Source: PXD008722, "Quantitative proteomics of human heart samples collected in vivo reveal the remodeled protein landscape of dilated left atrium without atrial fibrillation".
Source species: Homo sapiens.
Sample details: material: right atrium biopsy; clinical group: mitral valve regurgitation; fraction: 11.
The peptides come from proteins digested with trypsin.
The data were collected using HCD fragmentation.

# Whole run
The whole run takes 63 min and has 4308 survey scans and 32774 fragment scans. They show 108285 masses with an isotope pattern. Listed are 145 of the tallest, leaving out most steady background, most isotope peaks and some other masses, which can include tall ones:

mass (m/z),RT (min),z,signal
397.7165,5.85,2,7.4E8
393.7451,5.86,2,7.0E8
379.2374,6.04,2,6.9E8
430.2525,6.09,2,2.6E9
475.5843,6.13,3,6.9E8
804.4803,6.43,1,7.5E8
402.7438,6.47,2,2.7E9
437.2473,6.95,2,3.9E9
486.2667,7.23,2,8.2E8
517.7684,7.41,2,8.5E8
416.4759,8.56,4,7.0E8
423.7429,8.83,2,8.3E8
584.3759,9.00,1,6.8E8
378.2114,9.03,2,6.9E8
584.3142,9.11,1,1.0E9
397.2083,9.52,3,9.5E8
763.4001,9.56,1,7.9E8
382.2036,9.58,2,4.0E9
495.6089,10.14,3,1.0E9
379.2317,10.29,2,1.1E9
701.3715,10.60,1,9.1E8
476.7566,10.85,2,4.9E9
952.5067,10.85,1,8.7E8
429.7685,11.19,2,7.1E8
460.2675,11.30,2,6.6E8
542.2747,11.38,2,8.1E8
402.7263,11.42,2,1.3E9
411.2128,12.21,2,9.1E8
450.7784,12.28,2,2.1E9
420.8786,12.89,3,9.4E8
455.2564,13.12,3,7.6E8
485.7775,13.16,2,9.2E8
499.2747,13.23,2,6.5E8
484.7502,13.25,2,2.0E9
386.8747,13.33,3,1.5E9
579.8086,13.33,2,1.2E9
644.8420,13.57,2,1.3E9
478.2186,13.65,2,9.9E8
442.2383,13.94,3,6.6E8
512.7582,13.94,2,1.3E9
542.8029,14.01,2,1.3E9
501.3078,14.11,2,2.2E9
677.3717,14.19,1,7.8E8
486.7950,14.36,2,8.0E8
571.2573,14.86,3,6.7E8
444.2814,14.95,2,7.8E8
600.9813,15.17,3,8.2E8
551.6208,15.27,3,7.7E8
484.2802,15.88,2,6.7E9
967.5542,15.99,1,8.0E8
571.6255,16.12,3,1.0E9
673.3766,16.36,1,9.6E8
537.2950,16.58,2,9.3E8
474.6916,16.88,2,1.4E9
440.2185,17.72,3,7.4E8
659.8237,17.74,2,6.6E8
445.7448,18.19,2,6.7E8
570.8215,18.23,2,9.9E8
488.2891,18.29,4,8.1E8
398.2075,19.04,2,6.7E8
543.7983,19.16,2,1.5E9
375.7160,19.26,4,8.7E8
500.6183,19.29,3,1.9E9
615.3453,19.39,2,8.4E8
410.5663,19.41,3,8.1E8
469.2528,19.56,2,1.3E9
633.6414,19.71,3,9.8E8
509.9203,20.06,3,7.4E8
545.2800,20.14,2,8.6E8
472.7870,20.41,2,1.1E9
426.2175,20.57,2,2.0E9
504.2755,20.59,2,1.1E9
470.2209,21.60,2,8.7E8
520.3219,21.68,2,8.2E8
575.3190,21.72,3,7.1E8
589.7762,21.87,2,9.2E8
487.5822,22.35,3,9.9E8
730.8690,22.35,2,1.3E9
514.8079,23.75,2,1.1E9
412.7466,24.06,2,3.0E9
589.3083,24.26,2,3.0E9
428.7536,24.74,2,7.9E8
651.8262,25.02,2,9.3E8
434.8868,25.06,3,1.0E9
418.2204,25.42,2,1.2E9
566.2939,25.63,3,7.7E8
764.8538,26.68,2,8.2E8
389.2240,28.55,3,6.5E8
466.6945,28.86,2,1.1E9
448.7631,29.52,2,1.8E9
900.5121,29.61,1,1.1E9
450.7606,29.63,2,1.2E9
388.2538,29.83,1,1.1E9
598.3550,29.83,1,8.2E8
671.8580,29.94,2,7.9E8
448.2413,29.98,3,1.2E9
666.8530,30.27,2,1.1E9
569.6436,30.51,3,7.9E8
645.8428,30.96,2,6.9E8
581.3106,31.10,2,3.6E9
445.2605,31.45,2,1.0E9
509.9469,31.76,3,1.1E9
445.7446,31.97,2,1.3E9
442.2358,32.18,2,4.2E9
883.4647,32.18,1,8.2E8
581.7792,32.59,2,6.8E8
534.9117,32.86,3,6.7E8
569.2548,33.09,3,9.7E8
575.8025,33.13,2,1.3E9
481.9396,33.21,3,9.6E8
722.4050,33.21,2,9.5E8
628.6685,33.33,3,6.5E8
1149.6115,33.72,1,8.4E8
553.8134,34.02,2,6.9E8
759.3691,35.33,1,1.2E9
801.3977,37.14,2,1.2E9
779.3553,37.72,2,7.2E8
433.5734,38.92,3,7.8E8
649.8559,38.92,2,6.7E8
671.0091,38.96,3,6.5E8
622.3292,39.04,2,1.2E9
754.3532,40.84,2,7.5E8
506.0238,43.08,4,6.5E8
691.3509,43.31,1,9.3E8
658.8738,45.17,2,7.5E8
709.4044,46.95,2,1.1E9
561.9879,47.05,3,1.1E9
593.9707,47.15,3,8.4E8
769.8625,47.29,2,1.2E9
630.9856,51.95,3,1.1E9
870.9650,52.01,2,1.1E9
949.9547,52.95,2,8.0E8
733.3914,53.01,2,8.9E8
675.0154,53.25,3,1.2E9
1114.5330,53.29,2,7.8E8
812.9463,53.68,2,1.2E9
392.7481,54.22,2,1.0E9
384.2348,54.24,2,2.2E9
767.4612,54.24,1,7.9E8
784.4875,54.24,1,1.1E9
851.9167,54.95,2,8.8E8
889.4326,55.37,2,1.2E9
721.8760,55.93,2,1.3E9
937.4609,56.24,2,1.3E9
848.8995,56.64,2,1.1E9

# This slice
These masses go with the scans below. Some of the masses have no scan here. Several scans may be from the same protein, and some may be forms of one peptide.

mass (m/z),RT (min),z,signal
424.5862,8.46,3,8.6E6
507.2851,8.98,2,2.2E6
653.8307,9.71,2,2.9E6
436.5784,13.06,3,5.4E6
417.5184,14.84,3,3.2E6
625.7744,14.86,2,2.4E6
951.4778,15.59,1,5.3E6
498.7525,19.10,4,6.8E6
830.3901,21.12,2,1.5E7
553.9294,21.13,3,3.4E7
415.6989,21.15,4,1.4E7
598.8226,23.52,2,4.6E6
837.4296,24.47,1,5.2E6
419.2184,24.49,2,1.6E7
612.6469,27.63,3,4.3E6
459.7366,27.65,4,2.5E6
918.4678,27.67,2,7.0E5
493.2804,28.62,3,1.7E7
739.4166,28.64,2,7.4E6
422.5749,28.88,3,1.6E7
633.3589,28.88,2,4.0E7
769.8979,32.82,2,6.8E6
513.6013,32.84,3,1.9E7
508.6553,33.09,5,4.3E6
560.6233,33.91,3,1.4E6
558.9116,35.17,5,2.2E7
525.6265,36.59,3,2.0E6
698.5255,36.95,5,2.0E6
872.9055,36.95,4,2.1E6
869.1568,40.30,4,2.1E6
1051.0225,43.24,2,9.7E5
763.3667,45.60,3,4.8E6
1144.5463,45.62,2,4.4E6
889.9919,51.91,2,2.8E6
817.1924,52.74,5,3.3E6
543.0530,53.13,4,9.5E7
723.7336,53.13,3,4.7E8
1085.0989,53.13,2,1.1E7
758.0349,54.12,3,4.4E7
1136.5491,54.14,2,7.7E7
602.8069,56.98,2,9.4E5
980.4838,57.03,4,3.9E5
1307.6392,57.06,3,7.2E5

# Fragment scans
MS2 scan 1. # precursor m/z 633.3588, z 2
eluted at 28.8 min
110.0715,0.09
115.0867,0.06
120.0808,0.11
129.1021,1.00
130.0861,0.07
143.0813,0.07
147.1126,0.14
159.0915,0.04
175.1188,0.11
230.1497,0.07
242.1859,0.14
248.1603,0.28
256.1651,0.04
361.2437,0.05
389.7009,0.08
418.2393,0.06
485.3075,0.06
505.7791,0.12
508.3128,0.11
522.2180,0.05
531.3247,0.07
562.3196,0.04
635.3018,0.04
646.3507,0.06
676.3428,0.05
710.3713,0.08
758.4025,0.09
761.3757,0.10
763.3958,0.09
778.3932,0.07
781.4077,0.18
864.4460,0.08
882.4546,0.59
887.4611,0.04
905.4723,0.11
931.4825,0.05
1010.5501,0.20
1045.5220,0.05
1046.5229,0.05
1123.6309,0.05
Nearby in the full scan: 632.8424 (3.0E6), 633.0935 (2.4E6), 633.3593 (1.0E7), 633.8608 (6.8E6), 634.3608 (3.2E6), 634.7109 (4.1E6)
Peptide: AALKTASDFITK
Estimated confidence: 0.99
Could also be: none in contention
From: Gelsolin (GSN, P06396)
Explained peaks: 115.09 -> a2, 120.08 -> F immonium, 129.10 -> y1-18, 130.09 -> y1-17, 143.08 -> b2, 147.11 -> y1, 230.15 -> y2-18, 242.19 -> internal LK, 248.16 -> y2, 256.17 -> b3, 361.24 -> y3, 485.31 -> b5, 505.78 -> y9^2+, 508.31 -> y4, 562.32 -> y10^2+, 710.37 -> y6, 758.40 -> b8, 763.40 -> y7-18, 781.41 -> y7, 864.45 -> y8-18, 882.45 -> y8, 887.46 -> b9-18, 905.47 -> b9, 1010.55 -> y9, 1123.63 -> y10

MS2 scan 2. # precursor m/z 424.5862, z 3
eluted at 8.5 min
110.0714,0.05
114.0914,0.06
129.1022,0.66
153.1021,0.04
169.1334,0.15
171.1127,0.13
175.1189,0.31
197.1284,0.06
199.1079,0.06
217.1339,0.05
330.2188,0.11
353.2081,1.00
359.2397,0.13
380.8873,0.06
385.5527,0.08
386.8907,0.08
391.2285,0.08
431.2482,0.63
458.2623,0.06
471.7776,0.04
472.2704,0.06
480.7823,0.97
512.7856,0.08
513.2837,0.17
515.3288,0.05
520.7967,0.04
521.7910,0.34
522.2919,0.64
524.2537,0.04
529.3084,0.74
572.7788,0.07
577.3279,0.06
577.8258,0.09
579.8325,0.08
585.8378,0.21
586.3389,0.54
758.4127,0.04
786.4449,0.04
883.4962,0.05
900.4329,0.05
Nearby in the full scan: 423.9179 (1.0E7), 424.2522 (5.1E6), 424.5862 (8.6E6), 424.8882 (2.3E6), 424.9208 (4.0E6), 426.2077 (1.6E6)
Peptide: VKQRENGVALR via the M+2 peak
Estimated confidence: 0.99
Could also be: none in contention
From: 4'-phosphopantetheine phosphatase (PANK4, Q9NVE7)
Explained peaks: 175.12 -> y1, 359.24 -> y3, 512.79 -> y9-18^2+, 513.28 -> y9-18^2+ isotope, 515.33 -> y5, 521.79 -> y9^2+, 522.29 -> y9^2+ isotope, 577.33 -> y10-17^2+, 577.83 -> y10-17^2+ isotope, 585.84 -> y10^2+, 586.34 -> y10^2+ isotope, 758.41 -> y7

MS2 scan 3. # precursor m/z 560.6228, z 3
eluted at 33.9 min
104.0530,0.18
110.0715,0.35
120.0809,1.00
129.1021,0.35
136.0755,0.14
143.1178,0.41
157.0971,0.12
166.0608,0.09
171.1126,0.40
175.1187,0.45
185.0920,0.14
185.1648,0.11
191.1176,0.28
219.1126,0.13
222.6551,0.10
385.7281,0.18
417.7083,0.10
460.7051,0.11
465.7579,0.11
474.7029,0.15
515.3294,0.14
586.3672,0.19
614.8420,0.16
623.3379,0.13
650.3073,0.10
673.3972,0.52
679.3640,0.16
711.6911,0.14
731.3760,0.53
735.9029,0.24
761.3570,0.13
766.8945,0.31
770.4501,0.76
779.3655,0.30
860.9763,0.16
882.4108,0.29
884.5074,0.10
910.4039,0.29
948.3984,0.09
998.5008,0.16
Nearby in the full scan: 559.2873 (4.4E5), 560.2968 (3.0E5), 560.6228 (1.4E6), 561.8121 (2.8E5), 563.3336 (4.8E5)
Peptide: FATDRTSMPSANIIR
Estimated confidence: 0.99
Could also be: none in contention
From: Bone morphogenetic protein 10 (BMP10, O95393)
Explained peaks: 104.05 -> M immonium, 120.08 -> F immonium, 157.10 -> internal PS-28, 175.12 -> y1, 185.09 -> internal PS, 191.12 -> a2, 219.11 -> b2, 385.73 -> y7^2+, 515.33 -> y4, 586.37 -> y5, 623.34 -> y11^2+, 673.40 -> y6, 731.38 -> y13^2+, 761.36 -> b7-18, 766.89 -> y14^2+, 770.45 -> y7, 779.37 -> b7, 882.41 -> a8, 910.40 -> b8

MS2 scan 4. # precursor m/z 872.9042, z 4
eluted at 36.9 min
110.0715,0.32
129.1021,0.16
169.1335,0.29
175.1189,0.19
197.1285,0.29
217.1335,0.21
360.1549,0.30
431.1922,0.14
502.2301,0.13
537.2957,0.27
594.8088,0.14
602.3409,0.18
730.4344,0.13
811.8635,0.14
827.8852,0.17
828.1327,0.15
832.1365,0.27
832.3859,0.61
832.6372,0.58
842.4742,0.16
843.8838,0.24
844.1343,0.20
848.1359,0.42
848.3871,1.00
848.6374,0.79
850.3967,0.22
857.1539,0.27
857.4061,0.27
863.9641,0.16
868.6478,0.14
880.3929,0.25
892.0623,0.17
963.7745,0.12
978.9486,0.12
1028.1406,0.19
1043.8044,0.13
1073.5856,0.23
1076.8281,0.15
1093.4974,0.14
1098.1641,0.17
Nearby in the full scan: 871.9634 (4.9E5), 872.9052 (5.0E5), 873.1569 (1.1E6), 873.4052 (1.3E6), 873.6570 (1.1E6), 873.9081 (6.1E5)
Peptide: VPFDAATLHTSTAM[Oxidation]AAQHGM[Oxidation]DDDGTGQKQIWR
Estimated confidence: 0.90
Could also be: none in contention
From: Gelsolin (GSN, P06396)
Explained peaks: 110.07 -> H immonium, 169.13 -> a2, 175.12 -> y1, 197.13 -> b2, 360.15 -> internal PFD, 431.19 -> internal PFDA, 502.23 -> internal PFDAA, 537.30 -> y9^2+, 594.81 -> y10^2+, 602.34 -> y4, 730.43 -> y5, 811.86 -> y14^2+, 848.14 -> y31^4+, 848.39 -> y31^4+ isotope, 848.64 -> y31^4+ 2nd isotope, 868.65 -> prec-17^4+, 880.39 -> y15^2+, 892.06 -> y24^3+, 1073.59 -> y9, 1098.16 -> y30^3+

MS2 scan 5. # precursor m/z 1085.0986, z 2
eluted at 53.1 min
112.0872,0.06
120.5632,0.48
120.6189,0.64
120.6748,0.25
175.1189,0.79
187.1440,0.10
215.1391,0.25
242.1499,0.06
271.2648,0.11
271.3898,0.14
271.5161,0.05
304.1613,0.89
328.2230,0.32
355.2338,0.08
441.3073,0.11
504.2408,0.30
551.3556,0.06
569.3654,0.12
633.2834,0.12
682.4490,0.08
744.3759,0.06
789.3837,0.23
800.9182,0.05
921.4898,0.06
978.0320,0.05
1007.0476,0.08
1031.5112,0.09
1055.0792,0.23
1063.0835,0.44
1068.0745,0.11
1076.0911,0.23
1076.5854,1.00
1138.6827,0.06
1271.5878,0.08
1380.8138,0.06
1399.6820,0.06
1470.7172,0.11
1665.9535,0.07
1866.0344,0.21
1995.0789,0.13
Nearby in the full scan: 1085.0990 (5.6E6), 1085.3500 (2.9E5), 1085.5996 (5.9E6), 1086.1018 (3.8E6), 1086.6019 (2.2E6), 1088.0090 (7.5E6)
Peptide: TLLLQIAKQELEREAEER
Estimated confidence: 0.99
Could also be: none in contention
From: Troponin I, cardiac muscle (TNNI3, P19429)
Explained peaks: 112.09 -> R-17 immonium, 175.12 -> y1, 187.14 -> a2, 215.14 -> b2, 242.15 -> internal LQ, 304.16 -> y2, 328.22 -> b3, 355.23 -> internal LLQ, 441.31 -> b4, 504.24 -> y4, 551.36 -> b5-18, 569.37 -> b5, 633.28 -> y5, 682.45 -> b6, 744.38 -> y12^2+, 789.38 -> y6, 800.92 -> y13^2+, 921.49 -> y15^2+, 978.03 -> y16^2+, 1031.51 -> y8, 1076.09 -> prec-18^2+, 1076.59 -> prec-17^2+, 1138.68 -> b10, 1271.59 -> y10-17, 1380.81 -> b12, 1399.68 -> y11-17, 1470.72 -> y12-17, 1665.95 -> b14, 1866.03 -> b16, 1995.08 -> b17

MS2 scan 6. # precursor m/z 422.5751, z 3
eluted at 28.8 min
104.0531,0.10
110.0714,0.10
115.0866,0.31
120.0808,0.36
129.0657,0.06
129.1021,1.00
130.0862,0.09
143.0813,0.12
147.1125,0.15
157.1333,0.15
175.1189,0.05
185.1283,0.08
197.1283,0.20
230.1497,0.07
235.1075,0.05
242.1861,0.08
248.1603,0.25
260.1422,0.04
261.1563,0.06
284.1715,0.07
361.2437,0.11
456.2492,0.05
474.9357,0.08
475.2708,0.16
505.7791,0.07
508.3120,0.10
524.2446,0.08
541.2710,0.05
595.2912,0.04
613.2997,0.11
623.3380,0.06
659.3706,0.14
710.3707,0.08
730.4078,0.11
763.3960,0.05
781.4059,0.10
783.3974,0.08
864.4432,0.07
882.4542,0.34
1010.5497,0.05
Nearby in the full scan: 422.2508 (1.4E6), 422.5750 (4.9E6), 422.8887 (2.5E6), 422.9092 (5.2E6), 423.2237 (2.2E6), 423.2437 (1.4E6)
Same neutral mass as scan 1, in a different charge state and at about the same time. The peaks in common include that scan's y2, y3, y4, y6, y7, y8, y9 and y9^2+.
Peptide: AALKTASDFITK
Estimated confidence: 0.99
Could also be: none in contention
From: Gelsolin (GSN, P06396)
Explained peaks: 115.09 -> a2, 120.08 -> F immonium, 129.10 -> y1-18, 130.09 -> y1-17, 143.08 -> b2, 147.11 -> y1, 157.13 -> internal AL-28, 185.13 -> internal AL, 230.15 -> y2-18, 242.19 -> internal LK, 248.16 -> y2, 361.24 -> y3, 505.78 -> y9^2+, 508.31 -> y4, 623.34 -> y5, 710.37 -> y6, 763.40 -> y7-18, 781.41 -> y7, 864.44 -> y8-18, 882.45 -> y8, 1010.55 -> y9

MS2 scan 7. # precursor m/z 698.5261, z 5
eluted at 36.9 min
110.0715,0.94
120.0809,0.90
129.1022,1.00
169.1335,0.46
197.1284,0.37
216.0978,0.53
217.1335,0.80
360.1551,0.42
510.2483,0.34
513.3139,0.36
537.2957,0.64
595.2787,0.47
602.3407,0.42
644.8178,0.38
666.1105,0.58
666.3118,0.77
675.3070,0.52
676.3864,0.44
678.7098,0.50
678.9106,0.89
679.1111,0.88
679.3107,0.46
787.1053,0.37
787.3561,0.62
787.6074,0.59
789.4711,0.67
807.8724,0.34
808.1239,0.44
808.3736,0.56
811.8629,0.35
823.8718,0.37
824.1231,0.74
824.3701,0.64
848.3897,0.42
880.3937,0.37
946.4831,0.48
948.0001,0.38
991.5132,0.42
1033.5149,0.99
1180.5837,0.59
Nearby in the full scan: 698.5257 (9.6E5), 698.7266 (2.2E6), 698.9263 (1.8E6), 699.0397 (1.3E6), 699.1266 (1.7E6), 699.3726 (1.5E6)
The same neutral mass as scan 4, in a different charge state and at about the same time. Shared peaks include scan 4's b2, y4, y9^2+, y14^2+ and y15^2+.
Peptide: VPFDAATLHTSTAM[Oxidation]AAQHGM[Oxidation]DDDGTGQKQIWR
Estimated confidence: 0.60
Could also be: none in contention
From: Gelsolin (GSN, P06396), if the peptide is right
Explained peaks: 110.07 -> H immonium, 120.08 -> F immonium, 169.13 -> a2, 197.13 -> b2, 537.30 -> y9^2+, 602.34 -> y4, 678.71 -> y31^5+, 678.91 -> y31^5+ isotope, 679.11 -> y31^5+ 2nd isotope, 679.31 -> y31^5+ 3rd isotope, 811.86 -> y14^2+, 848.39 -> y15-64^2+, 880.39 -> y15^2+

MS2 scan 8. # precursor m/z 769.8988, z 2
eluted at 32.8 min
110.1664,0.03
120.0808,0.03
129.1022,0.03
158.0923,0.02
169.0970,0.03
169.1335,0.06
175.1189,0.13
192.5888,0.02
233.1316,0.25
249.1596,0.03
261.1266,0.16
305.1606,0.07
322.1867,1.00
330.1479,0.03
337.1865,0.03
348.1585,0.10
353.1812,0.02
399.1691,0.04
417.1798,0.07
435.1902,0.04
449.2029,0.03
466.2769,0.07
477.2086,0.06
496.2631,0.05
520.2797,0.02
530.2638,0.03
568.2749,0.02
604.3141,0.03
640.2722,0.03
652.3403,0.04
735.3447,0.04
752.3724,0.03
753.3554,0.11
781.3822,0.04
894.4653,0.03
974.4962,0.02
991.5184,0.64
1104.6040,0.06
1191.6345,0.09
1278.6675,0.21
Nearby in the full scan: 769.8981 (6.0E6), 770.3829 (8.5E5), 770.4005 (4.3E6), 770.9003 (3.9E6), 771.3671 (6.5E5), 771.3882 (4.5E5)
Peptide: M[Oxidation]ISSLPIEADKYR
Estimated confidence: 0.99
Could also be: none in contention
From: Collagen alpha-6(VI) chain (COL6A6, A6NMZ7)
Explained peaks: 158.09 -> y1-17, 175.12 -> y1, 233.13 -> a2, 261.13 -> b2, 330.15 -> b3-18, 348.16 -> b3, 417.18 -> b4-18, 435.19 -> b4, 466.28 -> y3, 496.26 -> y8^2+, 530.26 -> b5-18, 652.34 -> y5, 781.38 -> y6, 894.47 -> y7, 974.50 -> y8-17, 991.52 -> y8, 1104.60 -> y9, 1191.63 -> y10, 1278.67 -> y11

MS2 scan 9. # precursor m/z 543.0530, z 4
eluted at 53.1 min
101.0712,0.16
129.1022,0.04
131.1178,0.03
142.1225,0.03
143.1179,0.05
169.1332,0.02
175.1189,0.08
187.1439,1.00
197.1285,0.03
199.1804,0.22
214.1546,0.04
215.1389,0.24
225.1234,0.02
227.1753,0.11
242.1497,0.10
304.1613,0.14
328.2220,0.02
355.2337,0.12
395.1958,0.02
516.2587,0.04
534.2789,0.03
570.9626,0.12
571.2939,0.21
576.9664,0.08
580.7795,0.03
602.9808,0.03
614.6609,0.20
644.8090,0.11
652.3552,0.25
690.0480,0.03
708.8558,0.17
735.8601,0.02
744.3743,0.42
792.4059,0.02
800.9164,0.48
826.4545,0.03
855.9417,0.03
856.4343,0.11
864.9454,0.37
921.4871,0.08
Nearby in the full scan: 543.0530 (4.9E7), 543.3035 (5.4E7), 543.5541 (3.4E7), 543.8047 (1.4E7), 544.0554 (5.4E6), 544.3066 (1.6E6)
The same neutral mass as scan 5, at another charge and at about the same time. Shared peaks include that scan's b2, b3, y1, y2, y12^2+, y13^2+ and y15^2+.
Peptide: TLLLQIAKQELEREAEER
Estimated confidence: 0.99
Could also be: none in contention
From: Troponin I, cardiac muscle (TNNI3, P19429)
Explained peaks: 101.07 -> Q immonium, 175.12 -> y1, 187.14 -> a2, 197.13 -> b2-18, 199.18 -> internal LL-28, 214.15 -> internal LQ-28, 215.14 -> b2, 227.18 -> internal LL, 242.15 -> internal LQ, 304.16 -> y2, 328.22 -> b3, 355.23 -> internal LLQ, 395.20 -> y6^2+, 516.26 -> y8^2+, 534.28 -> y13^3+, 576.97 -> y14^3+, 580.78 -> y9^2+, 614.66 -> y15^3+, 644.81 -> y10^2+, 652.36 -> y16^3+, 690.05 -> y17^3+, 708.86 -> y11^2+, 735.86 -> y12-17^2+, 744.37 -> y12^2+, 792.41 -> y13-17^2+, 800.92 -> y13^2+, 855.94 -> y14-18^2+, 856.43 -> y14-17^2+, 864.95 -> y14^2+, 921.49 -> y15^2+

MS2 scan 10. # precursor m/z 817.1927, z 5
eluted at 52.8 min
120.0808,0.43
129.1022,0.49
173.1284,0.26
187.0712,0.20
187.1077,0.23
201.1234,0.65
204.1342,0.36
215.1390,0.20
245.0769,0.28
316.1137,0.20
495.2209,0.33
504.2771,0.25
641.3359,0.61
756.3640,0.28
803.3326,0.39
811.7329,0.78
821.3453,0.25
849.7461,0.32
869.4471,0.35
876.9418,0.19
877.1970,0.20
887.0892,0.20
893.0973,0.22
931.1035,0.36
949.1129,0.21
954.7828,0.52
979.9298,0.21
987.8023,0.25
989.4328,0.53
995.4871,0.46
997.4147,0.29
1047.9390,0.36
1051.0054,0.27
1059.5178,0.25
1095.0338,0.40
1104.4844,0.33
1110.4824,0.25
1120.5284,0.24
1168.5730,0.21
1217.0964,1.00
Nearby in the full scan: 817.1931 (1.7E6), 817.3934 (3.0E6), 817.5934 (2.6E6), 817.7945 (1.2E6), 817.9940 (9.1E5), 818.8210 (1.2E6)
Peptide: VSNGAGTM[Oxidation]SVSLVADENPFAQGALKSEDC[Carbamidomethyl]FILDHGKDGK via the M+1 peak
Estimated confidence: 0.90
Could also be: none in contention
From: Gelsolin (GSN, P06396)
Explained peaks: 120.08 -> F immonium, 129.10 -> y1-18, 173.13 -> internal SL-28, 187.07 -> internal AD, 187.11 -> b2, 201.12 -> internal SL, 204.13 -> y2, 245.08 -> internal DE, 316.11 -> internal ADE, 504.28 -> y5, 641.34 -> y6, 756.36 -> y7, 803.33 -> b9-18, 811.73 -> y22^3+, 821.35 -> b9, 849.75 -> y23^3+, 869.45 -> y8, 931.10 -> y25^3+, 954.78 -> y26^3+, 987.80 -> y27^3+, 989.43 -> b11-18, 995.49 -> y18^2+, 1051.01 -> y19-17^2+, 1059.52 -> y19^2+, 1095.03 -> y20^2+, 1120.53 -> b12, 1168.57 -> y21^2+, 1217.10 -> y22^2+

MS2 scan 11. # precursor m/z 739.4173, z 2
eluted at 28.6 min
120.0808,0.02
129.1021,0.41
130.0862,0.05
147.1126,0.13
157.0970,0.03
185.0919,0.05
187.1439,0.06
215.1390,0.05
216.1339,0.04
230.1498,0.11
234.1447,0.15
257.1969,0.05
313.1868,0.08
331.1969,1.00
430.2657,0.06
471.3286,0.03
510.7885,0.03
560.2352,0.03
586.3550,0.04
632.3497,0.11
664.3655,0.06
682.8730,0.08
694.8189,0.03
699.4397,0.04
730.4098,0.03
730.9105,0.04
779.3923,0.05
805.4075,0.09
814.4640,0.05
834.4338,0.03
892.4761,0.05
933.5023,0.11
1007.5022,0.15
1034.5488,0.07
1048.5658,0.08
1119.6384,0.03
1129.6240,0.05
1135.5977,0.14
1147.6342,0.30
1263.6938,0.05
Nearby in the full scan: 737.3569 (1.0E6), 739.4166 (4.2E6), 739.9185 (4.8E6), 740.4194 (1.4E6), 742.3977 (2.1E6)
Peptide: ITKKDIDSFVPSK
Estimated confidence: 0.99
Could also be: none in contention
From: Dihydrolipoyllysine-residue acetyltransferase component of pyruvate dehydrogenase complex, mitochondrial (DLAT, P10515)
Explained peaks: 120.08 -> F immonium, 129.10 -> y1-18, 130.09 -> y1-17, 147.11 -> y1, 157.10 -> internal PS-28, 185.09 -> internal PS, 187.14 -> a2, 215.14 -> b2, 216.13 -> y2-18, 230.15 -> internal TK, 234.14 -> y2, 257.20 -> internal KK, 313.19 -> y3-18, 331.20 -> y3, 430.27 -> y4, 471.33 -> b4, 586.36 -> b5, 632.35 -> y11^2+, 664.37 -> y6, 682.87 -> y12^2+, 699.44 -> b6, 730.41 -> prec-18^2+, 730.91 -> prec-18^2+ isotope, 779.39 -> y7, 814.46 -> b7, 892.48 -> y8, 1007.50 -> y9, 1048.57 -> b9, 1119.64 -> a10, 1129.62 -> b10-18, 1135.60 -> y10, 1147.63 -> b10, 1263.69 -> y11

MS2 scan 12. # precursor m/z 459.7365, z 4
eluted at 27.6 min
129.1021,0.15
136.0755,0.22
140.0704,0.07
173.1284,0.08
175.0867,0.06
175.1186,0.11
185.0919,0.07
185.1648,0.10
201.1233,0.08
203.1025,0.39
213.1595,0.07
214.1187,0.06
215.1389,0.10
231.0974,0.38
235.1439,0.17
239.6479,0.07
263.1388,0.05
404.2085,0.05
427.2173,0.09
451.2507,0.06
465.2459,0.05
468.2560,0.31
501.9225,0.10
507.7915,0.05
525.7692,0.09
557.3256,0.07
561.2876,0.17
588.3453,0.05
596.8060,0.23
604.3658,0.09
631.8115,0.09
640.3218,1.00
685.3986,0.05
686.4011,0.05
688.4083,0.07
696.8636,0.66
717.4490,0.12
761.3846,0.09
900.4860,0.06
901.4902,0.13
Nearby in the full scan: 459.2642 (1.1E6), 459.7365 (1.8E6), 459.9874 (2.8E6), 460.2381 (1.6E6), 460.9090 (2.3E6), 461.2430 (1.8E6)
Peptide: GGVTEISAADKAEEFRR
Estimated confidence: 0.99
Could also be: none in contention
From: Xaa-Pro aminopeptidase 1 (XPNPEP1, Q9NQW7)
Explained peaks: 173.13 -> internal VT-28, 175.12 -> y1, 201.12 -> internal VT, 203.10 -> internal TE-28, 214.12 -> b3, 231.10 -> internal TE, 239.65 -> y3^2+, 404.21 -> y6^2+, 427.22 -> y11^3+, 468.26 -> y7^2+, 525.77 -> y8^2+, 561.29 -> y9^2+, 596.81 -> y10^2+, 631.81 -> y11-17^2+, 640.32 -> y11^2+, 696.86 -> y12^2+, 761.38 -> y13^2+

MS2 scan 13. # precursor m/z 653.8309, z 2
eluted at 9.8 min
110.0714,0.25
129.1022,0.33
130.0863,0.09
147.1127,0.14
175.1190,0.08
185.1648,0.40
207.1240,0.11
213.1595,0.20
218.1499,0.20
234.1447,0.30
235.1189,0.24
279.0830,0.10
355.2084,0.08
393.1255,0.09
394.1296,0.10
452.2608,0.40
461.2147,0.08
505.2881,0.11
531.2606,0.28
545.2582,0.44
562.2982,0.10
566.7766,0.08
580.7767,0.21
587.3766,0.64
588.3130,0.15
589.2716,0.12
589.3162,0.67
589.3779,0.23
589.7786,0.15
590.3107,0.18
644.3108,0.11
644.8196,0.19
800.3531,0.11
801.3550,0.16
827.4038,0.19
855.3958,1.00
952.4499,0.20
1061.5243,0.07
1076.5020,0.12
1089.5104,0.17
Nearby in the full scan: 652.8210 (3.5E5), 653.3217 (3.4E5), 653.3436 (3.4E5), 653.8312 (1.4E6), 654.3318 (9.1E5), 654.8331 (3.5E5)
Peptide: YRAYATEPHAK
Estimated confidence: 0.75
Could also be: none in contention
From: Troponin I, cardiac muscle (TNNI3, P19429), if the peptide is right
Explained peaks: 110.07 -> H immonium, 129.10 -> y1-18, 130.09 -> y1-17, 147.11 -> y1, 218.15 -> y2, 355.21 -> y3, 452.26 -> y4, 545.26 -> b9^2+, 580.78 -> b10^2+, 644.82 -> prec-18^2+, 827.40 -> a7, 855.40 -> b7, 952.45 -> b8, 1089.51 -> b9

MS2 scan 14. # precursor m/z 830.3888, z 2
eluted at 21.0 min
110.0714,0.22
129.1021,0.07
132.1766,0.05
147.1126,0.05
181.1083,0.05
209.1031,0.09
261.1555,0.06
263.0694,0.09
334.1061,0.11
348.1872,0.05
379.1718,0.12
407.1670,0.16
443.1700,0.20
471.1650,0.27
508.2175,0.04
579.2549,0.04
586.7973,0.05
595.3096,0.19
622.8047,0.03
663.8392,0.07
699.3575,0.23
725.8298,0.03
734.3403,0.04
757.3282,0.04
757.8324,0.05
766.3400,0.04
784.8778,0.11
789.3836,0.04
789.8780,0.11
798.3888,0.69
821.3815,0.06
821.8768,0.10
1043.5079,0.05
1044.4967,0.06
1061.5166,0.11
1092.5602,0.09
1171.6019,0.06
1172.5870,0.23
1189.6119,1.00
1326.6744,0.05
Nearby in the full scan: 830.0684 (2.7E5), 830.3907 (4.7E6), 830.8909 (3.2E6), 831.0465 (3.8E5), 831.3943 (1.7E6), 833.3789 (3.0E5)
Peptide: M[Oxidation]DAHPPRLFAC[Carbamidomethyl]SNK
Estimated confidence: 0.99
Could also be: none in contention
From: Gelsolin (GSN, P06396)
Explained peaks: 110.07 -> H immonium, 129.10 -> y1-18, 147.11 -> y1, 181.11 -> internal AH-28, 209.10 -> internal AH, 261.16 -> y2, 263.07 -> b2, 334.11 -> b3, 348.19 -> y3, 407.17 -> b4-64, 443.17 -> a4, 471.17 -> b4, 508.22 -> y4, 579.25 -> y5, 586.80 -> y10-17^2+, 595.31 -> y10^2+, 663.84 -> y11^2+, 699.36 -> y12^2+, 798.39 -> prec-64^2+, 821.88 -> prec-17^2+, 1092.56 -> y9, 1171.60 -> y10-18, 1172.59 -> y10-17, 1189.61 -> y10, 1326.67 -> y11

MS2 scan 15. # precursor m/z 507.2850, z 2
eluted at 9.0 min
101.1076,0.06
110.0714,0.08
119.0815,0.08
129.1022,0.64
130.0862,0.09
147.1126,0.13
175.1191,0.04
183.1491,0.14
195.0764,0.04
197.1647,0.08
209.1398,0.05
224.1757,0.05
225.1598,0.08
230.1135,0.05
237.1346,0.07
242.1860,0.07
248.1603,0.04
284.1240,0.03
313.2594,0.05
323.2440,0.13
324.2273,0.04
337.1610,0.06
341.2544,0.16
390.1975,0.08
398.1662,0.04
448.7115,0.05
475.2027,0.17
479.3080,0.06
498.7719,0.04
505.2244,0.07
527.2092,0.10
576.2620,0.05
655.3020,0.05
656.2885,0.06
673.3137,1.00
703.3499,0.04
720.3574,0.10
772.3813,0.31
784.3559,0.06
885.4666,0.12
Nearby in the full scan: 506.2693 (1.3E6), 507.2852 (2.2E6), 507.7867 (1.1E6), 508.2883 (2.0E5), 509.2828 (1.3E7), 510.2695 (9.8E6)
Peptide: KLVPADNEK
Estimated confidence: 0.99
Could also be: none in contention
From: Dihydrolipoyllysine-residue acetyltransferase component of pyruvate dehydrogenase complex, mitochondrial (DLAT, P10515)
Explained peaks: 101.11 -> a1, 129.10 -> y1-18, 130.09 -> y1-17, 147.11 -> y1, 224.18 -> b2-18, 225.16 -> b2-17, 242.19 -> b2, 284.12 -> internal PAD, 313.26 -> a3, 323.24 -> b3-18, 324.23 -> b3-17, 337.16 -> y6^2+, 341.25 -> b3, 390.20 -> y3, 398.17 -> internal PADN, 498.77 -> prec-17^2+, 505.22 -> y4, 527.21 -> internal PADNE, 576.26 -> y5, 655.30 -> y6-18, 656.29 -> y6-17, 673.31 -> y6, 772.38 -> y7, 885.47 -> y8

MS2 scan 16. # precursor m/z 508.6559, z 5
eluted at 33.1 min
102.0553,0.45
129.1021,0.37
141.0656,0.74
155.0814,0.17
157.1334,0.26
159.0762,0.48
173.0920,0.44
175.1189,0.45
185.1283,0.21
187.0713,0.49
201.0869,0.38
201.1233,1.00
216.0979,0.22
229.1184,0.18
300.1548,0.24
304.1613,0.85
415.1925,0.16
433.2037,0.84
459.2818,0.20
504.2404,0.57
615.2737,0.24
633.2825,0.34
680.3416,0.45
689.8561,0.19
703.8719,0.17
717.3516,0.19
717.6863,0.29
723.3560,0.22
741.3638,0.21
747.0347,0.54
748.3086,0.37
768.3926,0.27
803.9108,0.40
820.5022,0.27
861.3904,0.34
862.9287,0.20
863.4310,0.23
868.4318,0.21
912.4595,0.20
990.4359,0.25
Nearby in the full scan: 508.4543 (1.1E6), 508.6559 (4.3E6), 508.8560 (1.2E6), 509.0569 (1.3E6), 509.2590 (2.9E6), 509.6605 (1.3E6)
Peptide: unidentified

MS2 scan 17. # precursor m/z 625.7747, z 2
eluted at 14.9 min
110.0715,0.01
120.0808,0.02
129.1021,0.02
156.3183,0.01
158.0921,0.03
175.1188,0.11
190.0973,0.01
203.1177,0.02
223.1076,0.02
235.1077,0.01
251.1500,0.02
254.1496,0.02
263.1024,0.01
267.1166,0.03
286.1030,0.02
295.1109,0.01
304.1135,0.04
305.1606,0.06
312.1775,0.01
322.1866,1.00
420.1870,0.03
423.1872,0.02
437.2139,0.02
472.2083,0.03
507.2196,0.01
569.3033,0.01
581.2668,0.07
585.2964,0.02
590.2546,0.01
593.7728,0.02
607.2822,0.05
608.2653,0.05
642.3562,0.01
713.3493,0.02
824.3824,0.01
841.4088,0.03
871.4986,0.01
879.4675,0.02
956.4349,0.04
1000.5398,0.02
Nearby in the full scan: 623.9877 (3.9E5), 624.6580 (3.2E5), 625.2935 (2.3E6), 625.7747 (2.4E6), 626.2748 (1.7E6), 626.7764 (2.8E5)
Peptide: M[Oxidation]FDQQIC[Carbamidomethyl]HR
Estimated confidence: 0.99
Could also be: none in contention
From: A-kinase anchor protein 13 (AKAP13, Q12802)
Explained peaks: 110.07 -> H immonium, 120.08 -> F immonium, 158.09 -> y1-17, 175.12 -> y1, 267.12 -> a2, 295.11 -> b2, 312.18 -> y2, 472.21 -> y3, 585.30 -> y4, 593.77 -> prec-64^2+, 713.35 -> y5, 824.38 -> y6-17, 841.41 -> y6, 956.43 -> y7

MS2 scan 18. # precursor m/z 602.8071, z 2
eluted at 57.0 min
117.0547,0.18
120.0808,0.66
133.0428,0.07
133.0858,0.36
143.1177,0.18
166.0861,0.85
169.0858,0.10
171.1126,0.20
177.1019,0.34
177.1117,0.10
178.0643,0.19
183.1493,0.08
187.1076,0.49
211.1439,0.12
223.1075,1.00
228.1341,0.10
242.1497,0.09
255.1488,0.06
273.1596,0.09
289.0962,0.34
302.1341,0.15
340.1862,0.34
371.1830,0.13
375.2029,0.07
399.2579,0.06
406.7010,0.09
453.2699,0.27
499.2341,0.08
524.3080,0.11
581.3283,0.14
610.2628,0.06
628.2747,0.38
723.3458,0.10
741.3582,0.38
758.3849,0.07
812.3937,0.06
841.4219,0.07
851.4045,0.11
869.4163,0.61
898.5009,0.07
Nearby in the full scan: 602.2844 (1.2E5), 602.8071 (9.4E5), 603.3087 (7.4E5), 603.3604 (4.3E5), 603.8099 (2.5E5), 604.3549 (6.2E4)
Peptide: C[Carbamidomethyl]QPLELAGLGF
Estimated confidence: 0.99
Could also be: none in contention
From: Troponin I, cardiac muscle (TNNI3, P19429)
Explained peaks: 120.08 -> F immonium, 133.04 -> a1, 143.12 -> internal GL-28, 166.09 -> y1, 171.11 -> internal GL, 183.15 -> internal PL-28, 211.14 -> internal PL, 223.11 -> y2, 228.13 -> internal GLG, 242.15 -> internal LAG, 289.10 -> b2, 340.19 -> internal PLE, 375.20 -> y4-18, 453.27 -> internal PLEL, 499.23 -> b4, 524.31 -> internal PLELA, 581.33 -> internal PLELAG, 610.26 -> b5-18, 628.27 -> b5, 723.35 -> b6-18, 741.36 -> b6, 812.39 -> b7, 841.42 -> a8, 851.40 -> b8-18, 869.42 -> b8, 898.50 -> y9-18

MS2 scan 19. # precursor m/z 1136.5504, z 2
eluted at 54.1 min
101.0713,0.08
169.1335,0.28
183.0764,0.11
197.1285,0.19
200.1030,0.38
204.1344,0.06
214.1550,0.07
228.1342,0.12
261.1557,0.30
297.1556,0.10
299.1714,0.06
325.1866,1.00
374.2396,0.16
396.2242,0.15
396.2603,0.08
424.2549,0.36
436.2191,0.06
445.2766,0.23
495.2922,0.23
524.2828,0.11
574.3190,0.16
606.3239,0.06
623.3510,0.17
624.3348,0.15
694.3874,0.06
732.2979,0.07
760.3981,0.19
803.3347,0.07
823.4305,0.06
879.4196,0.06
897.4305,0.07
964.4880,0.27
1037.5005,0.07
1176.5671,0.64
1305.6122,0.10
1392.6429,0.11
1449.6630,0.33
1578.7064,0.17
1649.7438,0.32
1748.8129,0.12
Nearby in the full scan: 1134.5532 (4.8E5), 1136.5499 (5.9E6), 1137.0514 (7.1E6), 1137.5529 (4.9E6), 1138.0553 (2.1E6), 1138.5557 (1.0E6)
Peptide: AQPVQVAEGSEPDGFWEALGGK
Estimated confidence: 0.99
Could also be: none in contention
From: Gelsolin (GSN, P06396)
Explained peaks: 101.07 -> Q immonium, 169.13 -> internal PV-28, 183.08 -> b2-17, 197.13 -> internal PV, 200.10 -> b2, 204.13 -> y2, 228.13 -> internal VQ, 261.16 -> y3, 297.16 -> b3, 299.17 -> internal QVA, 325.19 -> internal QPV, 374.24 -> y4, 396.22 -> b4, 424.25 -> internal PVQV, 445.28 -> y5, 495.29 -> internal PVQVA, 524.28 -> b5, 574.32 -> y6, 606.32 -> b6-17, 623.35 -> b6, 624.33 -> internal PVQVAE, 694.39 -> b7, 732.30 -> internal PDGFWE, 760.40 -> y7, 823.43 -> b8, 964.49 -> y9, 1176.57 -> y11, 1305.61 -> y12, 1392.64 -> y13, 1449.66 -> y14, 1578.71 -> y15, 1649.74 -> y16, 1748.81 -> y17

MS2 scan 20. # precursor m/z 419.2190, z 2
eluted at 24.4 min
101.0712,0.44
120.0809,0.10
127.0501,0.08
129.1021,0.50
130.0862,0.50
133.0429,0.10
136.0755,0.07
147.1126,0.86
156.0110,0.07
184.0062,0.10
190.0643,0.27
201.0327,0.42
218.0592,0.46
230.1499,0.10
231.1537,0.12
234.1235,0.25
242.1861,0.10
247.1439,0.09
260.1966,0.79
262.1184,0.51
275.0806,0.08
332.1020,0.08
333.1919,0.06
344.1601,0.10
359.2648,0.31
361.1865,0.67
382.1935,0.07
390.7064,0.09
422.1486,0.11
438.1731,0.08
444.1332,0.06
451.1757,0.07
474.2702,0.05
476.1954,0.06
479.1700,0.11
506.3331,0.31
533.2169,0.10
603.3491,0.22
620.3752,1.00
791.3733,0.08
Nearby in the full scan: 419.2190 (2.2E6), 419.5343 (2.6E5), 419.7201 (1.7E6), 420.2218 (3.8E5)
Peptide: GC[Carbamidomethyl]NFVLK
Estimated confidence: 0.99
Could also be: none in contention
From: 4'-phosphopantetheine phosphatase (PANK4, Q9NVE7)
Explained peaks: 120.08 -> F immonium, 129.10 -> y1-18, 130.09 -> y1-17, 133.04 -> C(cam) immonium, 147.11 -> y1, 190.06 -> a2, 218.06 -> b2, 234.12 -> internal NF-28, 242.19 -> y2-18, 247.14 -> internal FV, 260.20 -> y2, 262.12 -> internal NF, 275.08 -> internal C[Carbamidomethyl]N, 332.10 -> b3, 359.26 -> y3, 361.19 -> internal NFV, 382.19 -> y6-17^2+, 390.71 -> y6^2+, 422.15 -> internal C[Carbamidomethyl]NF, 451.18 -> a4, 474.27 -> internal NFVL, 479.17 -> b4, 506.33 -> y4, 603.35 -> y5-17, 620.38 -> y5

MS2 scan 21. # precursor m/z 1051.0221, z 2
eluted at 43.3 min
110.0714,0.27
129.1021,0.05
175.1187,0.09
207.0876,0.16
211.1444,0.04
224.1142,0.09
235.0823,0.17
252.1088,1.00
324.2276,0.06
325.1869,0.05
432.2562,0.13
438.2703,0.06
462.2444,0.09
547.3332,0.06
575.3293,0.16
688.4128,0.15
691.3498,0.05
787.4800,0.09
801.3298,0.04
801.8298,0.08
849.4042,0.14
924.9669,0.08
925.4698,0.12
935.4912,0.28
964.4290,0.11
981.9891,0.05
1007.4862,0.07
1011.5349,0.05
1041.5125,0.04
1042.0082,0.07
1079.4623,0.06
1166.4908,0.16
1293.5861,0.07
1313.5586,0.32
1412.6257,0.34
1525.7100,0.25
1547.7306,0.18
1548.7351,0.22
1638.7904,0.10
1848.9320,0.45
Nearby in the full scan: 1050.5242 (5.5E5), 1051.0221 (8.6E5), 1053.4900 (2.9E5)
Peptide: HNPLLIVFSDDQSSDKER via the M+1 peak
Estimated confidence: 0.99
Could also be: none in contention
From: Bone morphogenetic protein 10 (BMP10, O95393)
Explained peaks: 110.07 -> H immonium, 175.12 -> y1, 211.14 -> internal PL, 224.11 -> a2, 235.08 -> b2-17, 252.11 -> b2, 324.23 -> internal PLL, 325.19 -> internal NPL, 432.26 -> y3, 438.27 -> internal NPLL, 462.24 -> b4, 547.33 -> a5, 575.33 -> b5, 688.41 -> b6, 787.48 -> b7, 849.40 -> y7, 924.97 -> y16^2+, 925.47 -> y16^2+ isotope, 964.43 -> y8, 981.99 -> y17^2+, 1041.51 -> prec-18^2+, 1042.01 -> prec-17^2+, 1079.46 -> y9, 1166.49 -> y10, 1313.56 -> y11, 1412.63 -> y12, 1525.71 -> y13, 1638.79 -> y14, 1848.93 -> y16

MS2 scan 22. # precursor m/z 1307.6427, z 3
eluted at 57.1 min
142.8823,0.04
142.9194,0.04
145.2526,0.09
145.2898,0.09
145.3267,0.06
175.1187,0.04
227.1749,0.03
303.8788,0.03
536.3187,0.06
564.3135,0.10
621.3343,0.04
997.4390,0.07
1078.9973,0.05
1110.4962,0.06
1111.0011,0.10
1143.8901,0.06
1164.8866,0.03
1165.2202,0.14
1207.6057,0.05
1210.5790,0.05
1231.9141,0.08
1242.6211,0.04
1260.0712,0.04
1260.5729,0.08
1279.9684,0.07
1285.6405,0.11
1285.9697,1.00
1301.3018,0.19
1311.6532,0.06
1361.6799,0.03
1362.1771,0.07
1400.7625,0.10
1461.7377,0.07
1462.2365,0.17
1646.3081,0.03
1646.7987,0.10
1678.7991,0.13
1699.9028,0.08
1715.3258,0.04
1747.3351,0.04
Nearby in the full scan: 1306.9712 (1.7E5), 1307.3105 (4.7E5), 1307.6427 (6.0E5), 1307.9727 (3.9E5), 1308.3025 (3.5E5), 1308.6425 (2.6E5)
Peptide: LLAEHGGGM[Oxidation]DSLTHAGQRPC[Carbamidomethyl]DLADEEVLSLLEELAR via the M+2 peak
Estimated confidence: 0.90
Could also be: none in contention
From: Protein phosphatase 1 regulatory subunit 12C (PPP1R12C, Q9BZL4)
Explained peaks: 175.12 -> y1, 227.17 -> b2, 536.32 -> a5, 564.31 -> b5, 621.33 -> b6, 997.44 -> b10, 1110.50 -> b21^2+, 1111.00 -> b21^2+ isotope, 1242.62 -> y22^2+, 1260.07 -> b24^2+, 1260.57 -> b24^2+ isotope, 1285.64 -> prec-64^3+, 1285.97 -> prec-64^3+ isotope, 1301.30 -> prec-17^3+, 1361.68 -> y24^2+, 1362.18 -> y24^2+ isotope, 1400.76 -> y12, 1461.74 -> y26^2+, 1462.24 -> y26^2+ isotope, 1699.90 -> y15

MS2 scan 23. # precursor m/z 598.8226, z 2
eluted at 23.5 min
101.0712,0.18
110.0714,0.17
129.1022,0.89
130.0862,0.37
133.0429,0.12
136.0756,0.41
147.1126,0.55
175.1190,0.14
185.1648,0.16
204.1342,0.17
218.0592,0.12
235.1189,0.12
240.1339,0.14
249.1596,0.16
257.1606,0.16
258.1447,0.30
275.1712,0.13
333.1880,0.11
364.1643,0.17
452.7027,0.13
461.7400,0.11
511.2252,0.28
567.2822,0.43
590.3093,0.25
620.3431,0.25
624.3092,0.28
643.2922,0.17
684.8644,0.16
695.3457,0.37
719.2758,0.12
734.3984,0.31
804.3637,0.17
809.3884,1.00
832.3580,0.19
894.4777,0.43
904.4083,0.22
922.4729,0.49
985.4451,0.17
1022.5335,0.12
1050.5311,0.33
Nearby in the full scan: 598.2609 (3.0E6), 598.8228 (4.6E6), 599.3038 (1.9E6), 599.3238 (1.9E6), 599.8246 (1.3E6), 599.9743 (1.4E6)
Peptide: [Gln->pyro-Glu]-QRQDLANLQK
Estimated confidence: 0.99
Could also be: none in contention
From: A-kinase anchor protein 13 (AKAP13, Q12802)
Explained peaks: 101.07 -> Q immonium, 129.10 -> y1-18, 130.09 -> y1-17, 147.11 -> y1, 257.16 -> y2-18, 258.14 -> y2-17, 275.17 -> y2, 461.74 -> b8^2+, 511.23 -> b4, 590.31 -> prec-17^2+, 624.31 -> b5, 695.35 -> b6, 809.39 -> b7, 894.48 -> a8, 922.47 -> b8, 1022.53 -> a9, 1050.53 -> b9

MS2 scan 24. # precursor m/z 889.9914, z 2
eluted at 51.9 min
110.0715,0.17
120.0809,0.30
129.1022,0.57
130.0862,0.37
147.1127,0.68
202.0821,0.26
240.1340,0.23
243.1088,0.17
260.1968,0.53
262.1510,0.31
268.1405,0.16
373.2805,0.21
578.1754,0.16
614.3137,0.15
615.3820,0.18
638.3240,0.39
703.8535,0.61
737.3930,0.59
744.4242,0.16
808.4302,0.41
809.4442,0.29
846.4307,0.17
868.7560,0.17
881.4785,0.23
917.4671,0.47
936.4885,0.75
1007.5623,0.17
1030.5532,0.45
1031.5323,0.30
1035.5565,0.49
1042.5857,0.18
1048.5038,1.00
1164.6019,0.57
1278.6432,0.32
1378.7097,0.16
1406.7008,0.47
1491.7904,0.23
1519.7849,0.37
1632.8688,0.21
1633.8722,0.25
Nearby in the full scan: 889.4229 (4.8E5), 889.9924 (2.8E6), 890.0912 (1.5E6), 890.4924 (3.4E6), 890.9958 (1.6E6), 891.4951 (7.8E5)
Peptide: [Gln->pyro-Glu]-QRQLEVAQVENQLLK
Estimated confidence: 0.99
Could also be: none in contention
From: Myocardial zonula adherens protein (MYZAP, P0CAP1)
Explained peaks: 129.10 -> y1-18, 130.09 -> y1-17, 147.11 -> y1, 243.11 -> internal NQ, 260.20 -> y2, 268.14 -> b2, 373.28 -> y3, 615.38 -> y5, 638.32 -> b5, 703.85 -> b12^2+, 737.39 -> b6, 744.42 -> y6, 808.43 -> b7, 881.48 -> prec-17^2+, 936.49 -> b8, 1007.56 -> a9, 1035.56 -> b9, 1042.59 -> y9, 1164.60 -> b10, 1278.64 -> b11, 1378.71 -> a12, 1406.70 -> b12, 1491.79 -> a13, 1519.78 -> b13, 1632.87 -> b14, 1633.87 -> b14 isotope

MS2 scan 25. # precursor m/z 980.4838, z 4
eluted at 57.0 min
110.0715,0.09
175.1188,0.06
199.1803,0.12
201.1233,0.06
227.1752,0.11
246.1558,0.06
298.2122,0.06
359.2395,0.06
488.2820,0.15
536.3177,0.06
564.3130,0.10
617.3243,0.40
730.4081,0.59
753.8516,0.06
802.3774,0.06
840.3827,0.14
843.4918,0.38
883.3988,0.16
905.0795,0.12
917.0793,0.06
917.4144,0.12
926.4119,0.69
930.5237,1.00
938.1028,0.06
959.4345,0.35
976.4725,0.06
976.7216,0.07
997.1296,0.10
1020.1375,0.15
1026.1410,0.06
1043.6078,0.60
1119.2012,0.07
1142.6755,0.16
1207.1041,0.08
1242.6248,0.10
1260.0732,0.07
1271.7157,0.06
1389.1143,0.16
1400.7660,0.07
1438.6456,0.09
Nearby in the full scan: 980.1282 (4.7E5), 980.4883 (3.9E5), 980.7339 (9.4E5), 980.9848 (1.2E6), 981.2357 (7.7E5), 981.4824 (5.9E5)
Peptide: LLAEHGGGM[Oxidation]DSLTHAGQRPC[Carbamidomethyl]DLADEEVLSLLEELAR
Estimated confidence: 0.90
Could also be: none in contention
From: Protein phosphatase 1 regulatory subunit 12C (PPP1R12C, Q9BZL4)
Explained peaks: 110.07 -> H immonium, 175.12 -> y1, 199.18 -> a2, 201.12 -> internal SL, 227.18 -> b2, 246.16 -> y2, 298.21 -> b3, 359.24 -> y3, 488.28 -> y4, 536.32 -> a5, 564.31 -> b5, 617.32 -> y5, 730.41 -> y6, 753.85 -> b15^2+, 840.38 -> b24^3+, 843.49 -> y7, 883.40 -> b25^3+, 926.41 -> b26^3+, 930.52 -> y8, 959.43 -> b27^3+, 997.13 -> b28^3+, 1026.14 -> b29^3+, 1043.61 -> y9, 1119.20 -> y31^3+, 1142.68 -> y10, 1207.10 -> y21^2+, 1242.62 -> y22^2+, 1260.07 -> b24^2+, 1271.72 -> y11, 1389.11 -> b26^2+, 1400.77 -> y12, 1438.65 -> b27^2+

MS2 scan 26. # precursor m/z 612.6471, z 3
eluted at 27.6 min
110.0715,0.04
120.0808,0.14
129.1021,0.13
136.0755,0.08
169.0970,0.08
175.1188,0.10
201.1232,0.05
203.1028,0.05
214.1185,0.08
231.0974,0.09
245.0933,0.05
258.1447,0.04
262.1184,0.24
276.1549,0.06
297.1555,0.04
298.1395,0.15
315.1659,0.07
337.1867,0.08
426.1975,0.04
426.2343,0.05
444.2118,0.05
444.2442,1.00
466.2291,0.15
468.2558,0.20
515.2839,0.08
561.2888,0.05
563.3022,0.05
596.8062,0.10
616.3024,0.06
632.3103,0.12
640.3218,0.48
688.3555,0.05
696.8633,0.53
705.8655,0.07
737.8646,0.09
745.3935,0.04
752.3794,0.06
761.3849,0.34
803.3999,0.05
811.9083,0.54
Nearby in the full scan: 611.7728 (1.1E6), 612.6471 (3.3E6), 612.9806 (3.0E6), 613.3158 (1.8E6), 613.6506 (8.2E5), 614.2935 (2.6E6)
The same neutral mass as scan 12, in a different charge state and at about the same time. The peaks in common include scan 12's b3, y1, y7^2+, y9^2+, y10^2+, y11^2+, y12^2+ and y13^2+.
Peptide: GGVTEISAADKAEEFRR
Estimated confidence: 0.99
Could also be: none in contention
From: Xaa-Pro aminopeptidase 1 (XPNPEP1, Q9NQW7)
Explained peaks: 120.08 -> F immonium, 175.12 -> y1, 201.12 -> internal VT, 203.10 -> internal TE-28, 214.12 -> b3, 231.10 -> internal TE, 258.14 -> internal GVT, 297.16 -> b4-18, 315.17 -> b4, 426.20 -> b5-18, 444.21 -> b5, 468.26 -> y7^2+, 561.29 -> y9^2+, 596.81 -> y10^2+, 640.32 -> y11^2+, 688.36 -> y12-17^2+, 696.86 -> y12^2+, 752.38 -> y13-18^2+, 761.38 -> y13^2+, 803.40 -> y14-17^2+, 811.91 -> y14^2+

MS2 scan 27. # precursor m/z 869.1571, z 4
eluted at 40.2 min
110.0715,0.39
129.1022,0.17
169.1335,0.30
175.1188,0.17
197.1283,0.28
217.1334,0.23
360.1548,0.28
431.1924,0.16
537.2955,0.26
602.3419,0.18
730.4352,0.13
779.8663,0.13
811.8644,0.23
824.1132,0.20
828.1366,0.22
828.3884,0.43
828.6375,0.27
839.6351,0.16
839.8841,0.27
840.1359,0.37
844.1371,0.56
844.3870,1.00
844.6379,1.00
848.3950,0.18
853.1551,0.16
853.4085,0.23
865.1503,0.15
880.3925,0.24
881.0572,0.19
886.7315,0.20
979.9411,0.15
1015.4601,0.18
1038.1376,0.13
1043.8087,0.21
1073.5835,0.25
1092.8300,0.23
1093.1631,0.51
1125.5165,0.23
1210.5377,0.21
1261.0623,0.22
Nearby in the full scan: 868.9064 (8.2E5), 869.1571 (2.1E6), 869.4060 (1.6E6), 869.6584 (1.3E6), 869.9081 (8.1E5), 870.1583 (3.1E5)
Peptide: VPFDAATLHTSTAMAAQHGM[Oxidation]DDDGTGQKQIWR via the M+1 peak
Estimated confidence: 0.90
Could also be: none in contention
From: Gelsolin (GSN, P06396)
Explained peaks: 110.07 -> H immonium, 169.13 -> a2, 175.12 -> y1, 197.13 -> b2, 360.15 -> internal PFD, 431.19 -> internal PFDA, 537.30 -> y9^2+, 602.34 -> y4, 730.44 -> y5, 779.87 -> y14-64^2+, 811.86 -> y14^2+, 844.14 -> y31^4+, 844.39 -> y31^4+ isotope, 844.64 -> y31^4+ 2nd isotope, 848.40 -> y15-64^2+, 880.39 -> y15^2+, 886.73 -> y24^3+, 979.94 -> y17^2+, 1015.46 -> y18^2+, 1038.14 -> b30^3+, 1043.81 -> y29^3+, 1073.58 -> y9, 1092.83 -> y30^3+, 1093.16 -> y30^3+ isotope, 1210.54 -> y22^2+, 1261.06 -> y23^2+

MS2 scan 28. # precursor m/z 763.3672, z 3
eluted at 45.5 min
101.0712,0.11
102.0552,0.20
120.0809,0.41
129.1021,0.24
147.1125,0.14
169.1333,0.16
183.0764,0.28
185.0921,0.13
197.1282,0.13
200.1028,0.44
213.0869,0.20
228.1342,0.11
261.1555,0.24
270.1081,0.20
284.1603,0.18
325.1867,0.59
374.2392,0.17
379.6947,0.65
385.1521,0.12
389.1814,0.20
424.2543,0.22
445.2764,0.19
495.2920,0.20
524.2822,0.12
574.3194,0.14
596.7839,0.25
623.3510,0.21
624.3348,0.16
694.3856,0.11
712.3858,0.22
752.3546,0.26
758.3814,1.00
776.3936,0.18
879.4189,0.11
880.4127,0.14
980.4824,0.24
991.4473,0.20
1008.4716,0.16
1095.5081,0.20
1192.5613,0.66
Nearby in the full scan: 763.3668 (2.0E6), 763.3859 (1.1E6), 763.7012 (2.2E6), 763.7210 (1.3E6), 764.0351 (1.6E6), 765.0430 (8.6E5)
Compared with scan 19, the neutral mass is about 15.99 Da heavier. The peaks in common include that scan's b2, b5, b6, b7, y3, y4, y5 and y6. Moved by the same mass: that scan's y7 to 776.39, y9 to 980.48, y11 to 1192.56.
Peptide: AQPVQVAEGSEPDGFW[Oxidation]EALGGK
Estimated confidence: 0.90
Could also be: none in contention
From: Gelsolin (GSN, P06396)
Explained peaks: 101.07 -> Q immonium, 102.06 -> E immonium, 120.08 -> F immonium, 129.10 -> y1-18, 147.11 -> y1, 169.13 -> internal PV-28, 183.08 -> b2-17, 185.09 -> internal PD-28, 197.13 -> internal PV, 200.10 -> b2, 213.09 -> internal PD, 228.13 -> internal VQ, 261.16 -> y3, 270.11 -> internal PDG, 325.19 -> internal QPV, 374.24 -> y4, 379.69 -> y7-18^2+, 424.25 -> internal PVQV, 445.28 -> y5, 495.29 -> internal PVQVA, 524.28 -> b5, 574.32 -> y6, 596.78 -> y11^2+, 623.35 -> b6, 624.33 -> internal PVQVAE, 694.39 -> b7, 758.38 -> y7-18, 776.39 -> y7, 980.48 -> y9, 1095.51 -> y10, 1192.56 -> y11

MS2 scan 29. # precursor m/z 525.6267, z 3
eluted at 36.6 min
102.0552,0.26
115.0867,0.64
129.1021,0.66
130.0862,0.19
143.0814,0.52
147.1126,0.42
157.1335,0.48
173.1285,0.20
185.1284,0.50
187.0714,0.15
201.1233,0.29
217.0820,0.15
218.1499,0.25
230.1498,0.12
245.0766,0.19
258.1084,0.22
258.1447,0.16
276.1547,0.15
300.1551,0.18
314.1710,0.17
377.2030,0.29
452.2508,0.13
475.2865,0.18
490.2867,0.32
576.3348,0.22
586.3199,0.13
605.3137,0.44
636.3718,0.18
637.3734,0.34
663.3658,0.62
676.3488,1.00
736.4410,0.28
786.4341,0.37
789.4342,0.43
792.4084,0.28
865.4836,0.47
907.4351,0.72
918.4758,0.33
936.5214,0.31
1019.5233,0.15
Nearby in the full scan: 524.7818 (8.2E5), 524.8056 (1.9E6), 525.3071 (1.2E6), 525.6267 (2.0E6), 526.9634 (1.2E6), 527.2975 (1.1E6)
Peptide: VTKNITEIADLTQ[Deamidated]K
Estimated confidence: 0.99
Could also be: none in contention
From: Troponin I, cardiac muscle (TNNI3, P19429)
Explained peaks: 102.06 -> E immonium, 129.10 -> y1-18, 130.09 -> y1-17, 147.11 -> y1, 173.13 -> a2, 201.12 -> b2, 258.14 -> y2-18, 276.15 -> y2, 300.16 -> internal IAD, 314.17 -> internal EIA, 377.20 -> y3, 490.29 -> y4, 605.31 -> y5, 676.35 -> y6, 786.43 -> b7, 789.43 -> y7, 918.48 -> y8, 1019.52 -> y9

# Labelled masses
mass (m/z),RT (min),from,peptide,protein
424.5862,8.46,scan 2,VKQRENGVALR via the M+2 peak,PANK4
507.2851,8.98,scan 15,KLVPADNEK,DLAT
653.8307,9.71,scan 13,YRAYATEPHAK (uncertain),"TNNI3, if the peptide is right"
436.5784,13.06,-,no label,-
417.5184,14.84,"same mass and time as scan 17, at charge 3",M[Oxidation]FDQQIC[Carbamidomethyl]HR,AKAP13
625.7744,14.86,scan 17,M[Oxidation]FDQQIC[Carbamidomethyl]HR,AKAP13
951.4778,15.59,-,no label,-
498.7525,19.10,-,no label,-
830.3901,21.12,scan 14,M[Oxidation]DAHPPRLFAC[Carbamidomethyl]SNK,GSN
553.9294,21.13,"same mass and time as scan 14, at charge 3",M[Oxidation]DAHPPRLFAC[Carbamidomethyl]SNK,GSN
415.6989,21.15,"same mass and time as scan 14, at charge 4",M[Oxidation]DAHPPRLFAC[Carbamidomethyl]SNK,GSN
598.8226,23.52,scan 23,[Gln->pyro-Glu]-QRQDLANLQK,AKAP13
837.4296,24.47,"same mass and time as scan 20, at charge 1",GC[Carbamidomethyl]NFVLK,PANK4
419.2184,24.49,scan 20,GC[Carbamidomethyl]NFVLK,PANK4
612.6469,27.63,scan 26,GGVTEISAADKAEEFRR,XPNPEP1
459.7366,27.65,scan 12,GGVTEISAADKAEEFRR,XPNPEP1
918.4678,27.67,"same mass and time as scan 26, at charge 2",GGVTEISAADKAEEFRR,XPNPEP1
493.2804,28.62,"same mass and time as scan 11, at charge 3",ITKKDIDSFVPSK,DLAT
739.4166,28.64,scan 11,ITKKDIDSFVPSK,DLAT
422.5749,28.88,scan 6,AALKTASDFITK,GSN
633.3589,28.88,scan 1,AALKTASDFITK,GSN
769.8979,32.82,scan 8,M[Oxidation]ISSLPIEADKYR,COL6A6
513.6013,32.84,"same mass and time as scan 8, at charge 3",M[Oxidation]ISSLPIEADKYR,COL6A6
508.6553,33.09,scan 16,no label,-
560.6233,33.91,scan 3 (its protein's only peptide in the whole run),FATDRTSMPSANIIR,BMP10 (rests on one peptide)
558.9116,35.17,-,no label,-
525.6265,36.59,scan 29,VTKNITEIADLTQ[Deamidated]K,TNNI3
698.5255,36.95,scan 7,VPFDAATLHTSTAM[Oxidation]AAQHGM[Oxidation]DDDGTGQKQIWR (uncertain),"GSN, if the peptide is right"
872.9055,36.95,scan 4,VPFDAATLHTSTAM[Oxidation]AAQHGM[Oxidation]DDDGTGQKQIWR,GSN
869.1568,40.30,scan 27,VPFDAATLHTSTAMAAQHGM[Oxidation]DDDGTGQKQIWR via the M+1 peak,GSN
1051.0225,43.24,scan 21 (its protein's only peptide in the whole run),HNPLLIVFSDDQSSDKER via the M+1 peak,BMP10 (rests on one peptide)
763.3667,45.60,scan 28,AQPVQVAEGSEPDGFW[Oxidation]EALGGK,GSN
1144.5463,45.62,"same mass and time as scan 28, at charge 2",AQPVQVAEGSEPDGFW[Oxidation]EALGGK,GSN
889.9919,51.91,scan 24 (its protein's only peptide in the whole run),[Gln->pyro-Glu]-QRQLEVAQVENQLLK,MYZAP (rests on one peptide)
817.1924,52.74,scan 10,VSNGAGTM[Oxidation]SVSLVADENPFAQGALKSEDC[Carbamidomethyl]FILDHGKDGK via the M+1 peak,GSN
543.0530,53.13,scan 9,TLLLQIAKQELEREAEER,TNNI3
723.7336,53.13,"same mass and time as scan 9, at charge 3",TLLLQIAKQELEREAEER,TNNI3
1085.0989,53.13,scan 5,TLLLQIAKQELEREAEER,TNNI3
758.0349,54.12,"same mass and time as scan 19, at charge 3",AQPVQVAEGSEPDGFWEALGGK,GSN
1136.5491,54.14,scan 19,AQPVQVAEGSEPDGFWEALGGK,GSN
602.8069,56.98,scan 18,C[Carbamidomethyl]QPLELAGLGF,TNNI3
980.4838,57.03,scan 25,LLAEHGGGM[Oxidation]DSLTHAGQRPC[Carbamidomethyl]DLADEEVLSLLEELAR,PPP1R12C
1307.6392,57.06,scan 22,LLAEHGGGM[Oxidation]DSLTHAGQRPC[Carbamidomethyl]DLADEEVLSLLEELAR via the M+2 peak,PPP1R12C

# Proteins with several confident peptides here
- Scans 1, 4, 6, 10, 14, 19, 27 and 28: 5 peptides of Gelsolin (GSN, P06396). These scans cover residues 303-341, 357-368, 420-451, 627-648 and 662-675 of its 782 residues. Scan 7 may belong here too.
- Scans 2 and 20: 2 peptides of 4'-phosphopantetheine phosphatase (PANK4, Q9NVE7). These scans cover residues 154-160 and 526-536 of its 773 residues.
- Scans 3 and 21: 2 peptides of Bone morphogenetic protein 10 (BMP10, O95393). These scans cover residues 92-106 and 249-266 of its 424 residues.
- Scans 5, 9, 18 and 29: 3 peptides of Troponin I, cardiac muscle (TNNI3, P19429). These scans cover residues 51-68, 80-90 and 118-131 of its 210 residues. Scan 13 may belong here too.
- Scans 11 and 15: 2 peptides of Dihydrolipoyllysine-residue acetyltransferase component of pyruvate dehydrogenase complex, mitochondrial (DLAT, P10515). These scans cover residues 384-396 and 596-604 of its 647 residues.
- Scans 17 and 23: 2 peptides of A-kinase anchor protein 13 (AKAP13, Q12802). These scans cover residues 1660-1668 and 2580-2589 of its 2813 residues.